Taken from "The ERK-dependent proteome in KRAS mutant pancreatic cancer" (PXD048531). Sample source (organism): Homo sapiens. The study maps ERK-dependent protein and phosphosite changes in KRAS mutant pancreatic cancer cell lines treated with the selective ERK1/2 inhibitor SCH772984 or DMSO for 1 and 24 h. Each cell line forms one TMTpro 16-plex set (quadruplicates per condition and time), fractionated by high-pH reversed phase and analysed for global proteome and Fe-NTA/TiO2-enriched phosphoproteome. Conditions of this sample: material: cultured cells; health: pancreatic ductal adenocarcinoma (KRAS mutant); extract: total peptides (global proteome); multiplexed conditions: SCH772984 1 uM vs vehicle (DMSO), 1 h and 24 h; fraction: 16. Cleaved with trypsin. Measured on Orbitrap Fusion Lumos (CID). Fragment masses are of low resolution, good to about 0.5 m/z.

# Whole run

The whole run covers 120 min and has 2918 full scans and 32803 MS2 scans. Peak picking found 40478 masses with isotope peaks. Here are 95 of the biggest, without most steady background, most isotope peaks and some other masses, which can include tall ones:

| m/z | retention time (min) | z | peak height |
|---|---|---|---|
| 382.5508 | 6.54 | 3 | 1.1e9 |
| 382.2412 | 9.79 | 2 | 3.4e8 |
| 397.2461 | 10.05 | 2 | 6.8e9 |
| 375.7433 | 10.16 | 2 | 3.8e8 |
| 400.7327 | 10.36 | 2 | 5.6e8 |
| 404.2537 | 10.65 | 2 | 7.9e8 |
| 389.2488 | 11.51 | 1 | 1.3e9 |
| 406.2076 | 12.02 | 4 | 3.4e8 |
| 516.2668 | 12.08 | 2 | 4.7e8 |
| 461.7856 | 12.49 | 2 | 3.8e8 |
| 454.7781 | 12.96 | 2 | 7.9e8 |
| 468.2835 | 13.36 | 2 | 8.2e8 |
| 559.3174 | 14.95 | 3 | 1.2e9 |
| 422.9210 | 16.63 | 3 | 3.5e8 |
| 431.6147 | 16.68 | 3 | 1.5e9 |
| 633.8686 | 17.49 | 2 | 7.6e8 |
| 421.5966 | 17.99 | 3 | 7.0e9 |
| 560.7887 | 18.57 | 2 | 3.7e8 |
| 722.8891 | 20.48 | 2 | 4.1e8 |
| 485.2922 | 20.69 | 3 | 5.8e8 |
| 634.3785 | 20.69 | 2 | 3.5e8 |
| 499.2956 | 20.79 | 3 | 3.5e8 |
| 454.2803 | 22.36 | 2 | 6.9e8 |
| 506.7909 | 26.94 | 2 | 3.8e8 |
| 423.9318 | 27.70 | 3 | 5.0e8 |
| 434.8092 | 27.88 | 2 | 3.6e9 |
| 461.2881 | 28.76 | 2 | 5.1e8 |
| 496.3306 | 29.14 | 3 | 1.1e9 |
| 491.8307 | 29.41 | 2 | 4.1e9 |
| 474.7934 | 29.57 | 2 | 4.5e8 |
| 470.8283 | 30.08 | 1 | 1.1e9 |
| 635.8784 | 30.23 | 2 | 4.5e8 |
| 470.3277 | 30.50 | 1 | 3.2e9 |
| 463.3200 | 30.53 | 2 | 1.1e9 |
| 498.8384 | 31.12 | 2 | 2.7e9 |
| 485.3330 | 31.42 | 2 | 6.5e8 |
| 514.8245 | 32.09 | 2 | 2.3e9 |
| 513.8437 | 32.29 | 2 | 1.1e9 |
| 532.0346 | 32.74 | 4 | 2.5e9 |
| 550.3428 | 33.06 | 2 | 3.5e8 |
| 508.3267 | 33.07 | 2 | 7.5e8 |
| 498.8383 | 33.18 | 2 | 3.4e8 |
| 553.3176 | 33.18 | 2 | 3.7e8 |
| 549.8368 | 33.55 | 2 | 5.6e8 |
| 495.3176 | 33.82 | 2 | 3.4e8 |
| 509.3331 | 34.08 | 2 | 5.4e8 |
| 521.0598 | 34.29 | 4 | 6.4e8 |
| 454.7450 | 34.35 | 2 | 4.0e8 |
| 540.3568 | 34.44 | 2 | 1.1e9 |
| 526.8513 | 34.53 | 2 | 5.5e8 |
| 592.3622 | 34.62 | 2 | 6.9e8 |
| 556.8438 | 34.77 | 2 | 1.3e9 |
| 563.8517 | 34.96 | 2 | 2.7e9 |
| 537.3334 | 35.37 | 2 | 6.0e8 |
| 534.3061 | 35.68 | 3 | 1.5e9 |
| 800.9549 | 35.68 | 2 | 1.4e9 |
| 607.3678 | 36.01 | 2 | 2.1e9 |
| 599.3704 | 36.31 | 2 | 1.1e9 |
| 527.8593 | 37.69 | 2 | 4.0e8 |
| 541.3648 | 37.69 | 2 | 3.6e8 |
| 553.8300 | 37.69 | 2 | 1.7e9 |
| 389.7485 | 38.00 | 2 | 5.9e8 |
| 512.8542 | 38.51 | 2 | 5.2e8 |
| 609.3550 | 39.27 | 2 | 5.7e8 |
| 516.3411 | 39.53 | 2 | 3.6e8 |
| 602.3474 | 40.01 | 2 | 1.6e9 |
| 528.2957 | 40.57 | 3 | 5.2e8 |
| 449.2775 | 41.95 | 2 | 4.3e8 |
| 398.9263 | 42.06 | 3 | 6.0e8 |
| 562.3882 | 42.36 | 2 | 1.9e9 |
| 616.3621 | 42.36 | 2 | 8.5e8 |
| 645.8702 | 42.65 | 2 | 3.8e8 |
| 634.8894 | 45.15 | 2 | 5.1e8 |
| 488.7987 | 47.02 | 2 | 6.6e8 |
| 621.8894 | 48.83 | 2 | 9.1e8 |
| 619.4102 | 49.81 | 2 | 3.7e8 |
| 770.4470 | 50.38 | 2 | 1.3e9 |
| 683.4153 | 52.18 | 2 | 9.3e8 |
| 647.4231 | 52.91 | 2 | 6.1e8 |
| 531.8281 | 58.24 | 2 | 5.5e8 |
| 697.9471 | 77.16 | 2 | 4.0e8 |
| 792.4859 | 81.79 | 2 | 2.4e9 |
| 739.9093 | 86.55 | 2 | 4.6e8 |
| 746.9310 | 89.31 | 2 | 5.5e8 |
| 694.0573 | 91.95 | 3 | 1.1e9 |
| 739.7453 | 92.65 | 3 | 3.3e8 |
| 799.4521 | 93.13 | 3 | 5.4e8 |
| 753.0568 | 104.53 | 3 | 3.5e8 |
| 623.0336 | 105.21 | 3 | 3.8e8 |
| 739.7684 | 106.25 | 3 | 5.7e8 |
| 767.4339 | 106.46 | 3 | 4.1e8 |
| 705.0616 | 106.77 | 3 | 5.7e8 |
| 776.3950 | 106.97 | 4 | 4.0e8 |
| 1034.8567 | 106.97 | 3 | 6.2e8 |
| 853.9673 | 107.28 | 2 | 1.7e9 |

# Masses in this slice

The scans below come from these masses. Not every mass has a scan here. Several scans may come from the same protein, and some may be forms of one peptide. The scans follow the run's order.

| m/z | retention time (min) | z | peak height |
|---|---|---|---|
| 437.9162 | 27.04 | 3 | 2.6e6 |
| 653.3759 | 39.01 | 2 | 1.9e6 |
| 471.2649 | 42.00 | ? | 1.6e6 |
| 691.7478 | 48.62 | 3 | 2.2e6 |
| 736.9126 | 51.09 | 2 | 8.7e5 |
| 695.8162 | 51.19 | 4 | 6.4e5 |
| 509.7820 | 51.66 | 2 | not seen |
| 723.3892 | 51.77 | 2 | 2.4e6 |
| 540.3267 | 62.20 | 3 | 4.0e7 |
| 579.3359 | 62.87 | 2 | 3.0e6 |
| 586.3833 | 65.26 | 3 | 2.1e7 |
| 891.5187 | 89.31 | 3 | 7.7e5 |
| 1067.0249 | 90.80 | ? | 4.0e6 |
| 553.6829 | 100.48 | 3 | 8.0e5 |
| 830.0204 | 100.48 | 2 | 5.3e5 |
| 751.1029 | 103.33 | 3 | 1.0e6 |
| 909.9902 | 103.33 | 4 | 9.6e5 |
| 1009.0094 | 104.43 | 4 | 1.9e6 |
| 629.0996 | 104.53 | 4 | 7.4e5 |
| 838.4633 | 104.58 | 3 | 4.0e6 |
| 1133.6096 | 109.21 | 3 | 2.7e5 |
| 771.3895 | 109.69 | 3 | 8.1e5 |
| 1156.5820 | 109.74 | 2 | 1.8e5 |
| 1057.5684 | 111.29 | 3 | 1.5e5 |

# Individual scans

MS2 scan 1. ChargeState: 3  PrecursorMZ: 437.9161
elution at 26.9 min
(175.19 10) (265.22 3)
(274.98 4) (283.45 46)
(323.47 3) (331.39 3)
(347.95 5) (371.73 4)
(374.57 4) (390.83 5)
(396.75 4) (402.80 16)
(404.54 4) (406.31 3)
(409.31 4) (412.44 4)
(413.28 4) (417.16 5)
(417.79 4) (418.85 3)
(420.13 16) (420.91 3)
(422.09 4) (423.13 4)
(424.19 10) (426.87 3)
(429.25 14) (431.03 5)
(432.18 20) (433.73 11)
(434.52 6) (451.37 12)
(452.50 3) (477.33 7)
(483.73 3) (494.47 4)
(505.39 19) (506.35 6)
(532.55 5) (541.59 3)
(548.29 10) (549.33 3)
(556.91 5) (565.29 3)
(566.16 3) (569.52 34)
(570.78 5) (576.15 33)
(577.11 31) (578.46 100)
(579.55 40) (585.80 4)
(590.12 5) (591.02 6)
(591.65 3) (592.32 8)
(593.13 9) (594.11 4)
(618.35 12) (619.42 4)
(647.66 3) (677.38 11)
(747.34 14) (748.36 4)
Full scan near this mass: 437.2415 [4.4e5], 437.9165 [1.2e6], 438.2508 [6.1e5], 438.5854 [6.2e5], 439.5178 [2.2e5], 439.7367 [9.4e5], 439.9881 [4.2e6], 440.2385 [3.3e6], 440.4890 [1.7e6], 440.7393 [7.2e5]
Best match: (tmtpro)-EALEAYRR
Probability correct: 0.99
Annotation: 283.45: y4²⁺ | 569.52: b7²⁺ | 432.18: prec-H2O³⁺ | 505.39: b2 | 747.34: b4 | 618.35: b3 | 677.38: y5-NH3 | 548.29: y4-NH3 | 175.19: y1 | 506.35: b2 isotope | 748.36: b4 isotope | 494.47: y3 | 619.42: b3 isotope | 406.31: a1 | 565.29: y4 | 549.33: y4-NH3 isotope | 331.39: y2

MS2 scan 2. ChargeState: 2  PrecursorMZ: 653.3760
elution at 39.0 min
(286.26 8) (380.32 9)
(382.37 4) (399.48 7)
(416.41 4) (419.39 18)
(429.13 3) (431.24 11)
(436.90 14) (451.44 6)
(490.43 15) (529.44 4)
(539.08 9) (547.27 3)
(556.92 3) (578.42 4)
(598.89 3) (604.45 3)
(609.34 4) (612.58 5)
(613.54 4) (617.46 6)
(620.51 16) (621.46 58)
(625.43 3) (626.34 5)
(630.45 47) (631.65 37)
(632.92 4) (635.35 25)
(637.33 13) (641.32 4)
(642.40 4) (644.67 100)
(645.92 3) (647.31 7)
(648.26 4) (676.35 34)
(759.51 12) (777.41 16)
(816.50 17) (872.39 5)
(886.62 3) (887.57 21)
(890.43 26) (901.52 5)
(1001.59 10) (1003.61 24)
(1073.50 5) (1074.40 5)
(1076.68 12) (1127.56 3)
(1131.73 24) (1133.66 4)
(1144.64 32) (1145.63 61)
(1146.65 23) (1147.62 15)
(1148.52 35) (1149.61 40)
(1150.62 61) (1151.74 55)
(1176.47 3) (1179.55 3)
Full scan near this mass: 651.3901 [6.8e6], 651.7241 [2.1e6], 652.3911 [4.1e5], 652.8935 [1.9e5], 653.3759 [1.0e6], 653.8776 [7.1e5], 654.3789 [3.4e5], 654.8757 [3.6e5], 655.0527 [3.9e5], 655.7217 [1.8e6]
Best match: (tmtpro)-NAGETLLQR
Probability correct: 0.99
Annotation: 644.67: prec-H2O²⁺ | 630.45: y5 | 676.35: b4 | 890.43: b6 | 1003.61: b7 | 1131.73: b8 | 887.57: y8 | 419.39: b1 | 816.50: y7 | 777.41: b5 | 490.43: b2 | 759.51: y6 | 380.32: y6²⁺ | 286.26: y2-NH3 | 612.58: y5-H2O | 416.41: y3 | 547.27: b3

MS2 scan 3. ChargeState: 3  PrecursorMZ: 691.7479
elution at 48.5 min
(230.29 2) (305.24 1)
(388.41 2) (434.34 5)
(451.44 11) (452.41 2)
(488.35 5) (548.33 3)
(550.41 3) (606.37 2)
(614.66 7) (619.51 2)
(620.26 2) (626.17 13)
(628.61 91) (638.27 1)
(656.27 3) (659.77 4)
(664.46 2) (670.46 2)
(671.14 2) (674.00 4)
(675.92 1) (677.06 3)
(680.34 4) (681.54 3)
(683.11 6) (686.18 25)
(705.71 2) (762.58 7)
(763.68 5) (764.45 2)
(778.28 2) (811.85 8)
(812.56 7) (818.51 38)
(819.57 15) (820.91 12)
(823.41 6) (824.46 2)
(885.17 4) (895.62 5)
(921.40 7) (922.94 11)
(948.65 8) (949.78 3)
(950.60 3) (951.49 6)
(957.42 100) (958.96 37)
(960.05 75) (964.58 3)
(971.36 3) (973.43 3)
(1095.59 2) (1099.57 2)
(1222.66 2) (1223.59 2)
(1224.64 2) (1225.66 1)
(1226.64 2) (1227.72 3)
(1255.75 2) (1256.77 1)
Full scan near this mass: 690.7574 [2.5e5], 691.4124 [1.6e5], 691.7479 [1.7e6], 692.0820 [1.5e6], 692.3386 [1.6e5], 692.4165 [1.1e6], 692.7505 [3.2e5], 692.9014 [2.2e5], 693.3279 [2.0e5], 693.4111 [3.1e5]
Best match: (tmtpro)-ENFQK(tmtpro)PGNVK(tmtpro)
Probability correct: 0.99
Annotation: 628.61: b5²⁺ | 818.51: y5 | 686.18: prec-H2O³⁺ | 819.57: y5 isotope | 626.17: y6²⁺ | 820.91: y9²⁺ | 451.44: y1 | 762.58: b8²⁺ | 823.41: b4 | 548.33: b2 | 550.41: y2 | 677.06: b6²⁺ | 1255.75: b5 | 824.46: b4 isotope | 452.41: y1 isotope | 1256.77: b5 isotope

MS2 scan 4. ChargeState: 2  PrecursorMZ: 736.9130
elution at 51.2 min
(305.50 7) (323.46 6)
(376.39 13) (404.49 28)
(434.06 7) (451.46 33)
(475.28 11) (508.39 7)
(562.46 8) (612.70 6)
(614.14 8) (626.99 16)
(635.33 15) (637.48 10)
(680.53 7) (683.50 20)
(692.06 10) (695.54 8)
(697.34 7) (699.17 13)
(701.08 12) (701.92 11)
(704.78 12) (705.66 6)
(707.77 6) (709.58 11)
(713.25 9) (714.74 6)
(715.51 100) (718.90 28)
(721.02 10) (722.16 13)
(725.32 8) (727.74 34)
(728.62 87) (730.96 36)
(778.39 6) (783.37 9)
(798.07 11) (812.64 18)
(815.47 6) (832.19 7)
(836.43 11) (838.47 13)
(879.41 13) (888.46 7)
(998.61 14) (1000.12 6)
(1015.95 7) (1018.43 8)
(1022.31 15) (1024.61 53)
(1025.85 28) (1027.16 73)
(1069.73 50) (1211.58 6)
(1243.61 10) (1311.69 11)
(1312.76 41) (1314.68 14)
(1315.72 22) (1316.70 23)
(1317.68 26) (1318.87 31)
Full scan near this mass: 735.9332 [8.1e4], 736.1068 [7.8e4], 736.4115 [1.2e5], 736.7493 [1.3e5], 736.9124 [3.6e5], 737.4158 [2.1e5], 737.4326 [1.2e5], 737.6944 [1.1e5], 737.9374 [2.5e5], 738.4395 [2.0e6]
Best match: (tmtpro)-VAC(cam)SNWK(tmtpro)
Probability correct: 0.99
Annotation: 1069.73: y6 | 727.74: prec-H2O²⁺ | 451.46: y1 | 404.49: b1 | 635.33: b3 | 998.61: y5 | 838.47: y4 | 376.39: a1 | 475.28: b2 | 836.43: b5 | 637.48: y2

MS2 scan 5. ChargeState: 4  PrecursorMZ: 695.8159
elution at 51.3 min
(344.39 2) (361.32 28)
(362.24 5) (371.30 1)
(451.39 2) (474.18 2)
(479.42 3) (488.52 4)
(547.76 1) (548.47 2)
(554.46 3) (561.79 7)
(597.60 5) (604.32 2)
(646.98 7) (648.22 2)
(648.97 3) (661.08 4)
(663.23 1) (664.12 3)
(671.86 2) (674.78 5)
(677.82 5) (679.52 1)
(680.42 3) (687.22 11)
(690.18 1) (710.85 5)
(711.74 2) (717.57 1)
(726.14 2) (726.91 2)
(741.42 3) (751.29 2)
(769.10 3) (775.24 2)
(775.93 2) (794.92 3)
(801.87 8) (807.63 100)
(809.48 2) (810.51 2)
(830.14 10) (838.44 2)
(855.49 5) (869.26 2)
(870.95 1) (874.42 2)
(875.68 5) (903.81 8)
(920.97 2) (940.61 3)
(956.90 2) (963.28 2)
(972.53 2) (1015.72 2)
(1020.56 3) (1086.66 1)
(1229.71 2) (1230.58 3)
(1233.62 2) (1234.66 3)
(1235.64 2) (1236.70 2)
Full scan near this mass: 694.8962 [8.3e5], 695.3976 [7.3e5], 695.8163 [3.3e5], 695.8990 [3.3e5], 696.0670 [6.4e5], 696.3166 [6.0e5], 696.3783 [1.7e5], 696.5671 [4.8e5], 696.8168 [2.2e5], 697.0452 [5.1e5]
Best match: (tmtpro)-SGC(cam)AASHFAVQEC(cam)MAQHQDWR
Probability correct: 0.99
Annotation: 807.63: b19³⁺ | 361.32: y2 | 830.14: y13²⁺ | 903.81: y14²⁺ | 646.98: b10²⁺ | 710.85: b11²⁺ | 362.24: y2 isotope | 855.49: b13²⁺ | 488.52: b7²⁺ | 741.42: y5 | 940.61: y7 | 1020.56: b16²⁺ | 680.42: b4 | 838.44: b6 | 604.32: y4

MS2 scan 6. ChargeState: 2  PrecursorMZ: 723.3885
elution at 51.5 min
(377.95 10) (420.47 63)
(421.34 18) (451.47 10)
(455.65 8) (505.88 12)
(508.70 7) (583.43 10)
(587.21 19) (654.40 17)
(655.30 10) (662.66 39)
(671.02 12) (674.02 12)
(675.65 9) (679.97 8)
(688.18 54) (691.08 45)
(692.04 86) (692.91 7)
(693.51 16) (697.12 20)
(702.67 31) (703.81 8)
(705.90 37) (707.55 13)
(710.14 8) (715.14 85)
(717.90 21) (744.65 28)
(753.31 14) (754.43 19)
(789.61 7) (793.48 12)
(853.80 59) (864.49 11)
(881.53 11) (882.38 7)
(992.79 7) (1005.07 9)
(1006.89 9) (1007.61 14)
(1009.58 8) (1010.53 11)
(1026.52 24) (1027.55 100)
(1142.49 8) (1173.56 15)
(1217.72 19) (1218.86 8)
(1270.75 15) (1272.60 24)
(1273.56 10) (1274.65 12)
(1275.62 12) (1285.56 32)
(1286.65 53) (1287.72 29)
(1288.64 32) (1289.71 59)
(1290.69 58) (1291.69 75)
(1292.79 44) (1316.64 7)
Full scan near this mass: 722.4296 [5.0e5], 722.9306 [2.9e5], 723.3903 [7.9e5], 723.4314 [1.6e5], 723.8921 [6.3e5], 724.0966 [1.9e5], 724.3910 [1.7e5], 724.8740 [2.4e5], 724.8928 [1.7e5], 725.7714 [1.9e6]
Best match: (tmtpro)-DYAVQQYVR
Probability correct: 0.90
Annotation: 420.47: b1 | 1026.52: y8 | 421.34: b1 isotope | 654.40: b3 | 693.51: y5 | 753.31: b4 | 864.49: b5-NH3 | 881.53: b5 | 583.43: b2 | 1009.58: b6 | 882.38: b5 isotope

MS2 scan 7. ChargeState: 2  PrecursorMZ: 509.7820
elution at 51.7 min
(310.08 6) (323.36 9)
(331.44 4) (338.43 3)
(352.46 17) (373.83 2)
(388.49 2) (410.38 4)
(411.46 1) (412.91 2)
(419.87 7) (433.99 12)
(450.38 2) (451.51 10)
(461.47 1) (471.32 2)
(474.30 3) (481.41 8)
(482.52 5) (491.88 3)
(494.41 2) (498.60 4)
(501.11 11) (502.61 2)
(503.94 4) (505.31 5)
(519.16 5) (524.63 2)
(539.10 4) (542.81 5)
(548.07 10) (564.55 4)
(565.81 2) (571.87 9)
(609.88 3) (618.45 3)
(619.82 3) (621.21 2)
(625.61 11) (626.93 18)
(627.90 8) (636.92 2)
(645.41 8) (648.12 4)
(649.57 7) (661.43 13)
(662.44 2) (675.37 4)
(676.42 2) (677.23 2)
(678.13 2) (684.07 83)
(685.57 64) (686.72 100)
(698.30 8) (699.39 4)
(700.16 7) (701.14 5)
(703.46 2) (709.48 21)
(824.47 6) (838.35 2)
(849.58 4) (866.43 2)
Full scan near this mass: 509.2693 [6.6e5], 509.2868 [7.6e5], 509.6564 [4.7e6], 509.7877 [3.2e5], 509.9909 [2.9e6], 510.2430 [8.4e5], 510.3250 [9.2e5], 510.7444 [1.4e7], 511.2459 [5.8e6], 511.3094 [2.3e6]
Best match: unassigned

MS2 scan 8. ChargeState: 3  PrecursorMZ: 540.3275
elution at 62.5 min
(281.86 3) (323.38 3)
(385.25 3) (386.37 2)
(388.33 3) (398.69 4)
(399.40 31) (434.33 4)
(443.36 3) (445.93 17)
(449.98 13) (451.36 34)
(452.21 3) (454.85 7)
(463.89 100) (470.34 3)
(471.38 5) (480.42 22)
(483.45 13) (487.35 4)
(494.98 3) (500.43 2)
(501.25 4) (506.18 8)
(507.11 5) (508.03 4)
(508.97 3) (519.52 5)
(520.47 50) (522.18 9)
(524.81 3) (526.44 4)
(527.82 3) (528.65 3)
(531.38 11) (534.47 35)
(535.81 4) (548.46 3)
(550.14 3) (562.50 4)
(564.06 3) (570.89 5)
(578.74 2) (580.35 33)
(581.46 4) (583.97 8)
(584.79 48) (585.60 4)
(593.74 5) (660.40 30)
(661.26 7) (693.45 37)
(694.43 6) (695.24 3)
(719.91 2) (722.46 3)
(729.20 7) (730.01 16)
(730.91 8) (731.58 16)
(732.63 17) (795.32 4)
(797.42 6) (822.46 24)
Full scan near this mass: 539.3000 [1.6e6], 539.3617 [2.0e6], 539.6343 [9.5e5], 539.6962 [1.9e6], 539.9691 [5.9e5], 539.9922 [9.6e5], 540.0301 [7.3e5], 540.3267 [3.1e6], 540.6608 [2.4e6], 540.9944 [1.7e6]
Best match: (tmtpro)-EIIHELEK(tmtpro)
Probability correct: 0.98
Annotation: 463.89: b5²⁺ | 520.47: b6²⁺ | 584.79: b7²⁺ | 693.45: y3 | 534.47: prec-H2O³⁺ | 451.36: y1 | 580.35: y2 | 399.40: b4²⁺ | 660.40: b3 | 822.46: y4 | 480.42: y5²⁺ | 661.26: b3 isotope | 797.42: b4 | 694.43: y3 isotope | 581.46: y2 isotope | 452.21: y1 isotope

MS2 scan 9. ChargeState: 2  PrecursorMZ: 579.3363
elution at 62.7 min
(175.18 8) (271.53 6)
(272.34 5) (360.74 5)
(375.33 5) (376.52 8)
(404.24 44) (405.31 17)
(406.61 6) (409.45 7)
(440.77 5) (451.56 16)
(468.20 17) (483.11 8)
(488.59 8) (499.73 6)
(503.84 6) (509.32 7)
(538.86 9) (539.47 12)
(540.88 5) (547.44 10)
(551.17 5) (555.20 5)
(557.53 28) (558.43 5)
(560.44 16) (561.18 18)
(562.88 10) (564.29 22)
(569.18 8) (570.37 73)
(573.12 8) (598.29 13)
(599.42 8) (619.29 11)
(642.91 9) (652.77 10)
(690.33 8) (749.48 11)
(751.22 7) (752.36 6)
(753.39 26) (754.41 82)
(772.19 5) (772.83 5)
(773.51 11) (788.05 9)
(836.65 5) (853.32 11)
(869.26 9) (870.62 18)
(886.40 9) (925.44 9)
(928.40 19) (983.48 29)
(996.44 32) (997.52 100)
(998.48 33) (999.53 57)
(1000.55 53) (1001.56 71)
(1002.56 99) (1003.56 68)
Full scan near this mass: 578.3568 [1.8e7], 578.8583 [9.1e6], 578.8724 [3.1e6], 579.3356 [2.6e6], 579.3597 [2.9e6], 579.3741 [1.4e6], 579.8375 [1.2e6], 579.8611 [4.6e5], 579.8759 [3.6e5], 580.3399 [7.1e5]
Best match: (tmtpro)-YAPLSFR
Probability correct: 0.90
Annotation: 570.37: prec-H2O²⁺ | 983.48: b6 | 468.20: b1 | 539.47: b2 | 619.29: y5 | 749.48: b4 | 175.18: y1 | 690.33: y6 | 836.65: b5

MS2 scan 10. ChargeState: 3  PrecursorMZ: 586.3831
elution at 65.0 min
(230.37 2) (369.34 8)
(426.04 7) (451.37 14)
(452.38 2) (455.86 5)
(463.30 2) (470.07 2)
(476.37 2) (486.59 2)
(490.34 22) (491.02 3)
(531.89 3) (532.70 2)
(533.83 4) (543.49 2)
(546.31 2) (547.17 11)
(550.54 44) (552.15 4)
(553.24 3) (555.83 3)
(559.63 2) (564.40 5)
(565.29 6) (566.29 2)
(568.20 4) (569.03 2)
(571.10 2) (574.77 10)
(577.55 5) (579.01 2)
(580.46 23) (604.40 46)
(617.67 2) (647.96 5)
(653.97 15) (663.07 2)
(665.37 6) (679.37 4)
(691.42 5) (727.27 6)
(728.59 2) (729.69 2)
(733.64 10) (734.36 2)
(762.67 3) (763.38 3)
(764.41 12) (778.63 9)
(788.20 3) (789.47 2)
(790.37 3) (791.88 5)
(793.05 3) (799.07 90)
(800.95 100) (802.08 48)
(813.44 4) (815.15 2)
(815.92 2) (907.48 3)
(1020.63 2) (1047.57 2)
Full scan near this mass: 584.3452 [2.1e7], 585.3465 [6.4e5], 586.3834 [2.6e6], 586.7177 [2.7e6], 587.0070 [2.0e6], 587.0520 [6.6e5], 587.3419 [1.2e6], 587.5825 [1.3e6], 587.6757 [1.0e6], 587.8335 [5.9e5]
Best match: (tmtpro)-K(tmtpro)IELDVK(tmtpro)
Probability correct: 0.99
Annotation: 604.40: b5²⁺ | 550.54: y2 | 580.46: prec-H2O³⁺ | 490.34: b3²⁺ | 653.97: b6²⁺ | 451.37: y1 | 547.17: b4²⁺ | 778.63: y4 | 665.37: y3 | 907.48: y5 | 1020.63: y6 | 452.38: y1 isotope

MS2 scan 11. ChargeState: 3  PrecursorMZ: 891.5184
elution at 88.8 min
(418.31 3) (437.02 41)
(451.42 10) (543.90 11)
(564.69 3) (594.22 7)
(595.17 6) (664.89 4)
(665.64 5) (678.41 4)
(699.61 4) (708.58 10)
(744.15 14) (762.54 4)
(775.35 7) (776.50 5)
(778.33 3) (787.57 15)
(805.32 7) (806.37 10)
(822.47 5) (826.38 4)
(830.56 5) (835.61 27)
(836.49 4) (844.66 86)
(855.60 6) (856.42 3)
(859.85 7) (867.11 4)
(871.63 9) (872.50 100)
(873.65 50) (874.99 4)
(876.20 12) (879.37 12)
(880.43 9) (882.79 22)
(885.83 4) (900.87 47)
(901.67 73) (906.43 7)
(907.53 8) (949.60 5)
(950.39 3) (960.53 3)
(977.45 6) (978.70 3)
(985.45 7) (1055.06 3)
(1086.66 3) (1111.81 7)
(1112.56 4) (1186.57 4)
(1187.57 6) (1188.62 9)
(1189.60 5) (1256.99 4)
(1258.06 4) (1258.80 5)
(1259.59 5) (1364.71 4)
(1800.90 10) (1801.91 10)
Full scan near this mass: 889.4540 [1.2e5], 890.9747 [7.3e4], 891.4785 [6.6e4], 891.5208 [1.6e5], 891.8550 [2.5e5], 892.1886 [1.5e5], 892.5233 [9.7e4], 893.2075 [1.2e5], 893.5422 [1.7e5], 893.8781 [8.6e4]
Best match: (tmtpro)-SK(tmtpro)FDELSASNLPPNLK(tmtpro)
Probability correct: 0.99
Annotation: 872.50: y5 | 844.66: b10²⁺ | 873.65: y5 isotope | 900.87: b11²⁺ | 437.02: y5²⁺ | 835.61: b10-H2O²⁺ | 787.57: b9²⁺ | 744.15: b8²⁺ | 543.90: b4²⁺ | 708.58: b7²⁺ | 1800.90: b11 | 1801.91: b11 isotope | 806.37: b2-H2O | 451.42: y1 | 775.35: y4 | 1111.81: b15²⁺ | 985.45: y6 | 949.60: b12²⁺ | 678.41: y3 | 1186.57: y8 | 778.33: b9-H2O²⁺ | 1055.06: b14²⁺ | 1086.66: b4

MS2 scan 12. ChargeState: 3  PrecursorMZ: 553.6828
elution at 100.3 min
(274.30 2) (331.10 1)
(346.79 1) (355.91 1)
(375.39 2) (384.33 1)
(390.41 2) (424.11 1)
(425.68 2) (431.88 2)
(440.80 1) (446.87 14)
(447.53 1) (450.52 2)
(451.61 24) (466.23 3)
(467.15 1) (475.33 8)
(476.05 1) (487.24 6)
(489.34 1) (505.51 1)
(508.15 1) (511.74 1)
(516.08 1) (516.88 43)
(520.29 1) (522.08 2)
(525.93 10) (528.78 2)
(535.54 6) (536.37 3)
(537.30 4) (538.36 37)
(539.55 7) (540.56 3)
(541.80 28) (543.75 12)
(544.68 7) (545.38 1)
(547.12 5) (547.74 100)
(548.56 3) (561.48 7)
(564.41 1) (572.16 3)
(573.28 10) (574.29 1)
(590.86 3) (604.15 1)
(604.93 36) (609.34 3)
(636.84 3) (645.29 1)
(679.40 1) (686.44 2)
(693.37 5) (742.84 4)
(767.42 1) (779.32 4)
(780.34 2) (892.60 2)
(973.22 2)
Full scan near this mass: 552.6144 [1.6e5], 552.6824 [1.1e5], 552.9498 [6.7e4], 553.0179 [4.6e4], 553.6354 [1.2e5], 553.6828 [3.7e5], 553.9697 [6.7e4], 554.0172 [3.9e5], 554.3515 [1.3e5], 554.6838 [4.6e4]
Best match: (tmtpro)-TLFLLGTASK(tmtpro)
Probability correct: 0.99
Annotation: 547.74: prec-H2O³⁺ | 516.88: b7-H2O²⁺ | 538.36: y2 | 604.93: b9²⁺ | 451.61: y1 | 446.87: b5²⁺ | 525.93: b7²⁺ | 475.33: b6²⁺ | 561.48: b8²⁺ | 539.55: y2 isotope | 693.37: y4-NH3 | 779.32: b4 | 609.34: y3 | 780.34: b4 isotope

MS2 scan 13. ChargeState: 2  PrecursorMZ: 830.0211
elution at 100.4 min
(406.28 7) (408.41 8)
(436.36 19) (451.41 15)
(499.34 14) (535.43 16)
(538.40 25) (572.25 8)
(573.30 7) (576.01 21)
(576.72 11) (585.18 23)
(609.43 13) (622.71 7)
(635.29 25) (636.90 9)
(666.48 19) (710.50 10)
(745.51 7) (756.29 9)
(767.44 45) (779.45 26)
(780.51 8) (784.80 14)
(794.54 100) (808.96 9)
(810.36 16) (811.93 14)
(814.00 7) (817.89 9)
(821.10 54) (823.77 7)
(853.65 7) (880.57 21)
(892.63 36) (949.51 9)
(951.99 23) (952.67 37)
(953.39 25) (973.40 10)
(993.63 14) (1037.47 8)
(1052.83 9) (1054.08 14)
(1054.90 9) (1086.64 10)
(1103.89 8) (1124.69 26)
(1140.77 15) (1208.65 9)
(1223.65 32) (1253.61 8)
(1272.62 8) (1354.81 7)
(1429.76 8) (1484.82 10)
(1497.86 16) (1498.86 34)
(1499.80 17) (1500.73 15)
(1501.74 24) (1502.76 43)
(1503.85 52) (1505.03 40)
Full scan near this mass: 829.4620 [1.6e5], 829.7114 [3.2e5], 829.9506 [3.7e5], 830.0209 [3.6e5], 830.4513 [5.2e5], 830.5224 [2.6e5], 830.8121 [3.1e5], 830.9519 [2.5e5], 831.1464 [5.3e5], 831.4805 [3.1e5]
The same neutral mass as scan 12, at another charge and at about the same time. The peaks in common include that scan's b4, y1, y2 and y3.
Best match: (tmtpro)-TLFLLGTASK(tmtpro)
Probability correct: 0.99
Annotation: 821.10: prec-H2O²⁺ | 767.44: y5 | 892.63: b5 | 779.45: b4 | 538.40: y2 | 880.57: y6 | 666.48: b3 | 451.41: y1 | 1140.77: y8 | 993.63: y7 | 609.43: y3 | 710.50: y4 | 1208.65: b9 | 949.51: b6 | 780.51: b4 isotope | 406.28: b1

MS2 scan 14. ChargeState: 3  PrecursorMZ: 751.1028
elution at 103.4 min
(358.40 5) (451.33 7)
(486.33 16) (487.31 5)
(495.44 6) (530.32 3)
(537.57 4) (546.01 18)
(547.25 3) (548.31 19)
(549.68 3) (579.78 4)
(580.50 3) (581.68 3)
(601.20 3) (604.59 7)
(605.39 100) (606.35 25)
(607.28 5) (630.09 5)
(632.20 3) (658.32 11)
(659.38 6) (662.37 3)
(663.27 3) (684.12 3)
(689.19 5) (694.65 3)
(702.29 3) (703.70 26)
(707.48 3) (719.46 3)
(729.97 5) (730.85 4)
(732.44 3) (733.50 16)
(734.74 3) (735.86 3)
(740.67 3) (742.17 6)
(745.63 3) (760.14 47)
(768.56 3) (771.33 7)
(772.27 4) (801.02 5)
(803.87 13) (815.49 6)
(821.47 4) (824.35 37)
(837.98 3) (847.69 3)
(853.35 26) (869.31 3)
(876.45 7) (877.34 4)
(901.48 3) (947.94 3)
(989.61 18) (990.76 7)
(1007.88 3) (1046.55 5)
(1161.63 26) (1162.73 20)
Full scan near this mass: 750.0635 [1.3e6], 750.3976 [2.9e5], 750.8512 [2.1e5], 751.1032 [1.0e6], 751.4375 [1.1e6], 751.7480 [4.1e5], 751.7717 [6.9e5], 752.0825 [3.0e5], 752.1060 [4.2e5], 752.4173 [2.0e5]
Best match: (tmtpro)-ASAQTLLGDPFLQPGK(tmtpro)
Probability correct: 0.99
Annotation: 605.39: y3 | 760.14: b12²⁺ | 824.35: b13²⁺ | 703.70: b11²⁺ | 1161.63: b9 | 606.35: y3 isotope | 1162.73: b9 isotope | 989.61: b7 | 546.01: y7²⁺ | 733.50: y4 | 876.45: b6 | 990.76: b7 isotope | 451.33: y1 | 1046.55: b8 | 877.34: b6 isotope | 662.37: b4

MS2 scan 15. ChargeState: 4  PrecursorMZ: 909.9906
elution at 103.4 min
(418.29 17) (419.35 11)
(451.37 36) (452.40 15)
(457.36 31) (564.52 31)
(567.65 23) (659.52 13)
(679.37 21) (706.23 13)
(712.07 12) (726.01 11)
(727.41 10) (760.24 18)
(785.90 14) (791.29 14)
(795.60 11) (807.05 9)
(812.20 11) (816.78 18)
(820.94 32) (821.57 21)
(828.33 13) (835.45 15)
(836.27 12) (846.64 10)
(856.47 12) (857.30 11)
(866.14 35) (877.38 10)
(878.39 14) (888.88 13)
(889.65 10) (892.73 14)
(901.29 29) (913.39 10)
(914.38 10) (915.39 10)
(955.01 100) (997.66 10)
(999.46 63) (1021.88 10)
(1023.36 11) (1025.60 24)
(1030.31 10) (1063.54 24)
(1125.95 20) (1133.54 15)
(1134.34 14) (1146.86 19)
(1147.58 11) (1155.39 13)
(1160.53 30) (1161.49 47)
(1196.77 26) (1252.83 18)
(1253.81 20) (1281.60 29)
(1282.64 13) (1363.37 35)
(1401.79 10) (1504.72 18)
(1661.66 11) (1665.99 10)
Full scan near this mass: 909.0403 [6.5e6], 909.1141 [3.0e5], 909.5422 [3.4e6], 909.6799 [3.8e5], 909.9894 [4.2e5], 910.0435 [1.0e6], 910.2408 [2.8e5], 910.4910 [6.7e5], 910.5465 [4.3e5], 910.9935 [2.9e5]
Best match: (tmtpro)-LGTAEIEDAIADHPAVPESAVIGYPHDIK(tmtpro)
Probability correct: 0.99
Annotation: 999.46: y16²⁺ | 451.37: y1 | 820.94: b13²⁺ | 457.36: y5²⁺ or b2-H2O | 564.52: y2 | 1160.53: y19²⁺ | 1281.60: b23²⁺ | 1025.60: b27³⁺ | 567.65: y7²⁺ or b8²⁺ | 679.37: y3 | 1146.86: b20²⁺ | 1252.83: b22²⁺ or y21²⁺ | 418.29: b1 | 452.40: y1 isotope | 1133.54: b8 or y7 | 812.20: y20³⁺ or b13-H2O²⁺ | 913.39: y5 | 915.39: y14²⁺

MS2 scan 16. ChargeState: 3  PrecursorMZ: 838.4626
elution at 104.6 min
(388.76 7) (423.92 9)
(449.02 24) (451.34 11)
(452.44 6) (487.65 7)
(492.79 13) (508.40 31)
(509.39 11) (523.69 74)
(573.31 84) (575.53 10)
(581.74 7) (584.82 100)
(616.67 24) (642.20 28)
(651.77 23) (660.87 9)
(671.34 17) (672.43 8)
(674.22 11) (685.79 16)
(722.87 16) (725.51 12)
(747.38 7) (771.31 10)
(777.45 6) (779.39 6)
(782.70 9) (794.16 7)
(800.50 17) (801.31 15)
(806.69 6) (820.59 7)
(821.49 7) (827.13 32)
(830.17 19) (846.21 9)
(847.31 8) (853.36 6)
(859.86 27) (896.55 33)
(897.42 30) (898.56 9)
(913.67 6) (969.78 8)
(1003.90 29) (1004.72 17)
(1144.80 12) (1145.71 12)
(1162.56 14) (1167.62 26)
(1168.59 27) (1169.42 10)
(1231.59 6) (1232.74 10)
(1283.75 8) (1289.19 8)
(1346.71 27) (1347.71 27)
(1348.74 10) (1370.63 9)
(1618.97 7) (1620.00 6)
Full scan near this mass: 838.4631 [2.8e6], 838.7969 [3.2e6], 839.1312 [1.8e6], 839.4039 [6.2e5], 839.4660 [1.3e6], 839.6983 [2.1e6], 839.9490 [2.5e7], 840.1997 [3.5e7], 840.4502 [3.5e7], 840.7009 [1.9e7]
Best match: (tmtpro)-LSELVQAVSDPSSPQYGK(tmtpro)
Probability correct: 0.99
Annotation: 584.82: y8²⁺ | 573.31: b8²⁺ | 896.55: y5 | 508.40: y2 | 1003.90: b16²⁺ | 642.20: y9²⁺ | 1346.71: b10 | 1347.71: b10 isotope | 1167.62: y8 | 616.67: b9²⁺ | 449.02: y5²⁺ | 800.50: b13-H2O²⁺ | 671.34: y3 | 685.79: y10²⁺ | 722.87: b11²⁺ | 1144.80: b8 | 674.22: b10²⁺ | 451.34: y1 | 509.39: y2 isotope | 423.92: b5²⁺ | 672.43: y3 isotope | 747.38: b4 | 1231.59: b9

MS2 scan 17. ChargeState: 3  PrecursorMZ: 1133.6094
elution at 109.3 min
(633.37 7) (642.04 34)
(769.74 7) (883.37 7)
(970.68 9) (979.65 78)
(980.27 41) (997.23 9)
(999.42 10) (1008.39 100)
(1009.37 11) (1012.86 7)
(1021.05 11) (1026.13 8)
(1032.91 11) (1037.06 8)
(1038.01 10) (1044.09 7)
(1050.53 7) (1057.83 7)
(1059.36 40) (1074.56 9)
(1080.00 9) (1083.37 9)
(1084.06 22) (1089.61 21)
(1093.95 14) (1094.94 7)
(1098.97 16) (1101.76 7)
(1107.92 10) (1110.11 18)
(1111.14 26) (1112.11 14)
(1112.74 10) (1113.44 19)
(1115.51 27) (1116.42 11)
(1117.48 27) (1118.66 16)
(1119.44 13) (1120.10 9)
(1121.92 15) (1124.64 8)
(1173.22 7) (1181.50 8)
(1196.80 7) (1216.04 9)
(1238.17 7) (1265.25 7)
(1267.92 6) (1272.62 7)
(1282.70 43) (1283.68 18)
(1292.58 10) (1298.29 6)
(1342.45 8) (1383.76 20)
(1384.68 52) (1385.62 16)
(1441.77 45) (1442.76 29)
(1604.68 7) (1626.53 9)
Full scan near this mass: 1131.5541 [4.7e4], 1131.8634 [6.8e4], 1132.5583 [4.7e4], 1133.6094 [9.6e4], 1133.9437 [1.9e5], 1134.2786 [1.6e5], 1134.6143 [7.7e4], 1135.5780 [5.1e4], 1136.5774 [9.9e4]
Best match: (tmtpro)-N(deam)FSGTASTSLLGPPPGLLTPPVATELSQNAR
Probability correct: 0.55
Annotation: 1008.39: y20²⁺ or b18²⁺ | 979.65: y19²⁺ | 1384.68: b11 | 1441.77: b12 | 1282.70: y12 | 1059.36: b19²⁺ | 642.04: y12²⁺ | 1442.76: b12 isotope | 1383.76: y13 | 1283.68: y12 isotope | 1385.62: b11 isotope | 1107.92: b20²⁺ | 970.68: b7 or y19-H2O²⁺ | 883.37: b6 | 1196.80: b22-H2O²⁺

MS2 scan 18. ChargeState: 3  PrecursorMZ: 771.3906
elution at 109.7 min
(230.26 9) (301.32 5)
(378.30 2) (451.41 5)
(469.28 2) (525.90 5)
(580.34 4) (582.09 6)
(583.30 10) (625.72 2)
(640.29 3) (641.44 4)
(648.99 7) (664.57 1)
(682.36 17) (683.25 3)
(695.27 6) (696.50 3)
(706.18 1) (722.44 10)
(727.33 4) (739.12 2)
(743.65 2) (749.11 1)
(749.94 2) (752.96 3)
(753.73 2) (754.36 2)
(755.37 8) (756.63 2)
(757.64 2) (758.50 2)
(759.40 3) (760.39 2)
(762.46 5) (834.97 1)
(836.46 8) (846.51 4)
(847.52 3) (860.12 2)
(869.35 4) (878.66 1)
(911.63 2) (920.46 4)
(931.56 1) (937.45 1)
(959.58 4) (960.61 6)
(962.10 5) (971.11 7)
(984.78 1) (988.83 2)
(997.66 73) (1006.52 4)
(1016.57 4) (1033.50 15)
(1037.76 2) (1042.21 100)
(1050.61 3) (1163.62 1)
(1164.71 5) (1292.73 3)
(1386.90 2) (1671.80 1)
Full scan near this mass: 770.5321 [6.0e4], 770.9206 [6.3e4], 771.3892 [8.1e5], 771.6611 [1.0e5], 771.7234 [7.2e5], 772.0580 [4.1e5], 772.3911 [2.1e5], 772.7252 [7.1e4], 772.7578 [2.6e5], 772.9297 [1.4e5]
Best match: (tmtpro)-AYTSPLIDMFNNPATAAPN
Probability correct: 0.90
Annotation: 1042.21: b17²⁺ | 997.66: b16-H2O²⁺ | 722.44: b10²⁺ | 583.30: b8²⁺ | 230.26: y2 | 755.37: y8 | 836.46: b12²⁺ | 648.99: b9²⁺ | 971.11: b15²⁺ | 301.32: y3 | 962.10: b15-H2O²⁺ | 1006.52: b16²⁺ | 869.35: y9 | 641.44: y7 | 1016.57: y10 | 727.33: b4 | 1050.61: b7 | 911.63: b14-H2O²⁺

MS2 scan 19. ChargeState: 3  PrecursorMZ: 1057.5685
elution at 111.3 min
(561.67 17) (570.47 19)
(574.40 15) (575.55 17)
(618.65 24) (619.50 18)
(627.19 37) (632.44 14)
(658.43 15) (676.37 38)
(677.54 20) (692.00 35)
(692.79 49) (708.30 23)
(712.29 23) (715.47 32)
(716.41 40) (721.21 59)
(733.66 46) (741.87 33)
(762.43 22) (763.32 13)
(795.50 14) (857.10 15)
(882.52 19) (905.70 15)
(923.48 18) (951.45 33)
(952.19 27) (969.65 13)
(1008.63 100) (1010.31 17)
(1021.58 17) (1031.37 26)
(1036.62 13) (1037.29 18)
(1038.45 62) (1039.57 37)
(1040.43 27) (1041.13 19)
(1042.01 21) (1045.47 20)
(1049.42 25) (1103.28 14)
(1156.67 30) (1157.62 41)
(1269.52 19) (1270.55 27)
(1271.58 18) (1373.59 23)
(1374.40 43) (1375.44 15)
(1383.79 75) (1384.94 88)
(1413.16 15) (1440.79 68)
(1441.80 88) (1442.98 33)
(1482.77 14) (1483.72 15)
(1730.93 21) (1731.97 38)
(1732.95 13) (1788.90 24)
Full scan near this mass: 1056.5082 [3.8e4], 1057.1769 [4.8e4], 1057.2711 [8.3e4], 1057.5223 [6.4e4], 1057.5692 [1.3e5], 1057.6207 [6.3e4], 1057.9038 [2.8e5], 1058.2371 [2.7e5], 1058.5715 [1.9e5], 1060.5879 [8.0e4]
Best match: (tmtpro)-NFSGTASTSLLGPPPGLLTPPVATELSQN
Probability correct: 0.90
Annotation: 1383.79: b11 | 1440.79: b12 | 1157.62: b9 | 1731.97: b15 | 951.45: b17²⁺ or b7-H2O | 1156.67: y11 | 1270.55: b10 | 1788.90: b16 | 762.43: y7 | 1730.93: y17 | 882.52: b6 | 1271.58: b10 isotope | 969.65: b7 | 1732.95: b15 isotope | 763.32: y7 isotope

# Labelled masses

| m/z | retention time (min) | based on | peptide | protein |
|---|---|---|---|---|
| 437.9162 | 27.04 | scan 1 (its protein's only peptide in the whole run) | (tmtpro)-EALEAYRR | POLE3 (rests on one peptide) |
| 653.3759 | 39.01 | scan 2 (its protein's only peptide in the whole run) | (tmtpro)-NAGETLLQR | BCORL1 (or a close relative) (rests on one peptide) |
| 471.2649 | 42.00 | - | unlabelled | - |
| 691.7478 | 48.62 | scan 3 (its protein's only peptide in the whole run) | (tmtpro)-ENFQK(tmtpro)PGNVK(tmtpro) | APOO (rests on one peptide) |
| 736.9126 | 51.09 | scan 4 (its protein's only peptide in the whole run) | (tmtpro)-VAC(cam)SNWK(tmtpro) | CHST14 (rests on one peptide) |
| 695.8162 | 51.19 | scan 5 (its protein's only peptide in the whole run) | (tmtpro)-SGC(cam)AASHFAVQEC(cam)MAQHQDWR | COA4 (rests on one peptide) |
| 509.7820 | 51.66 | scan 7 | unlabelled | - |
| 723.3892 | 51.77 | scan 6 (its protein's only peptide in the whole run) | (tmtpro)-DYAVQQYVR | ACAD8 (rests on one peptide) |
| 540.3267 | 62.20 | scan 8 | (tmtpro)-EIIHELEK(tmtpro) | BAIAP2L1 |
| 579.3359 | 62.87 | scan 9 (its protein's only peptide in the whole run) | (tmtpro)-YAPLSFR | VTI1B (rests on one peptide) |
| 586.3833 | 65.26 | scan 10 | (tmtpro)-K(tmtpro)IELDVK(tmtpro) | BAIAP2L1 |
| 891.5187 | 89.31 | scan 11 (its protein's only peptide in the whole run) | (tmtpro)-SK(tmtpro)FDELSASNLPPNLK(tmtpro) | MRPL50 (rests on one peptide) |
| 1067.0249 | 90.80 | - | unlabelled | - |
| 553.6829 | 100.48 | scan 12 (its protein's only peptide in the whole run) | (tmtpro)-TLFLLGTASK(tmtpro) | B3GNT7 (rests on one peptide) |
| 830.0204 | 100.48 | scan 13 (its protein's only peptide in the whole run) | (tmtpro)-TLFLLGTASK(tmtpro) | B3GNT7 (rests on one peptide) |
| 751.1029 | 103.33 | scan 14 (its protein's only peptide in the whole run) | (tmtpro)-ASAQTLLGDPFLQPGK(tmtpro) | MAP3K6 (rests on one peptide) |
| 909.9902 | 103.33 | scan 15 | (tmtpro)-LGTAEIEDAIADHPAVPESAVIGYPHDIK(tmtpro) | ACSS1 |
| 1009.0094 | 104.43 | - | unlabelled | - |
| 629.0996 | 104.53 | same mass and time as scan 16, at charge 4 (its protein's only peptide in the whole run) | (tmtpro)-LSELVQAVSDPSSPQYGK(tmtpro) | TPP1 (rests on one peptide) |
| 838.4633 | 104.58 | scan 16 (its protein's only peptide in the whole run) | (tmtpro)-LSELVQAVSDPSSPQYGK(tmtpro) | TPP1 (rests on one peptide) |
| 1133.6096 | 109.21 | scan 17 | (tmtpro)-N(deam)FSGTASTSLLGPPPGLLTPPVATELSQNAR (uncertain) | CCAR2, if the peptide is right |
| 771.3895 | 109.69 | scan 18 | (tmtpro)-AYTSPLIDMFNNPATAAPN | BAIAP2L1 |
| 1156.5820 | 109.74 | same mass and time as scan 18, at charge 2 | (tmtpro)-AYTSPLIDMFNNPATAAPN | BAIAP2L1 |
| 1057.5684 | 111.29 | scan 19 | (tmtpro)-NFSGTASTSLLGPPPGLLTPPVATELSQN | CCAR2 |

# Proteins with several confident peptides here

- Scans 8, 10 and 18: 3 peptides of BAR/IMD domain-containing adapter protein 2-like 1 (BAIAP2L1, Q9UHR4). These scans cover residues 99-113 and 292-310 of its 511 residues.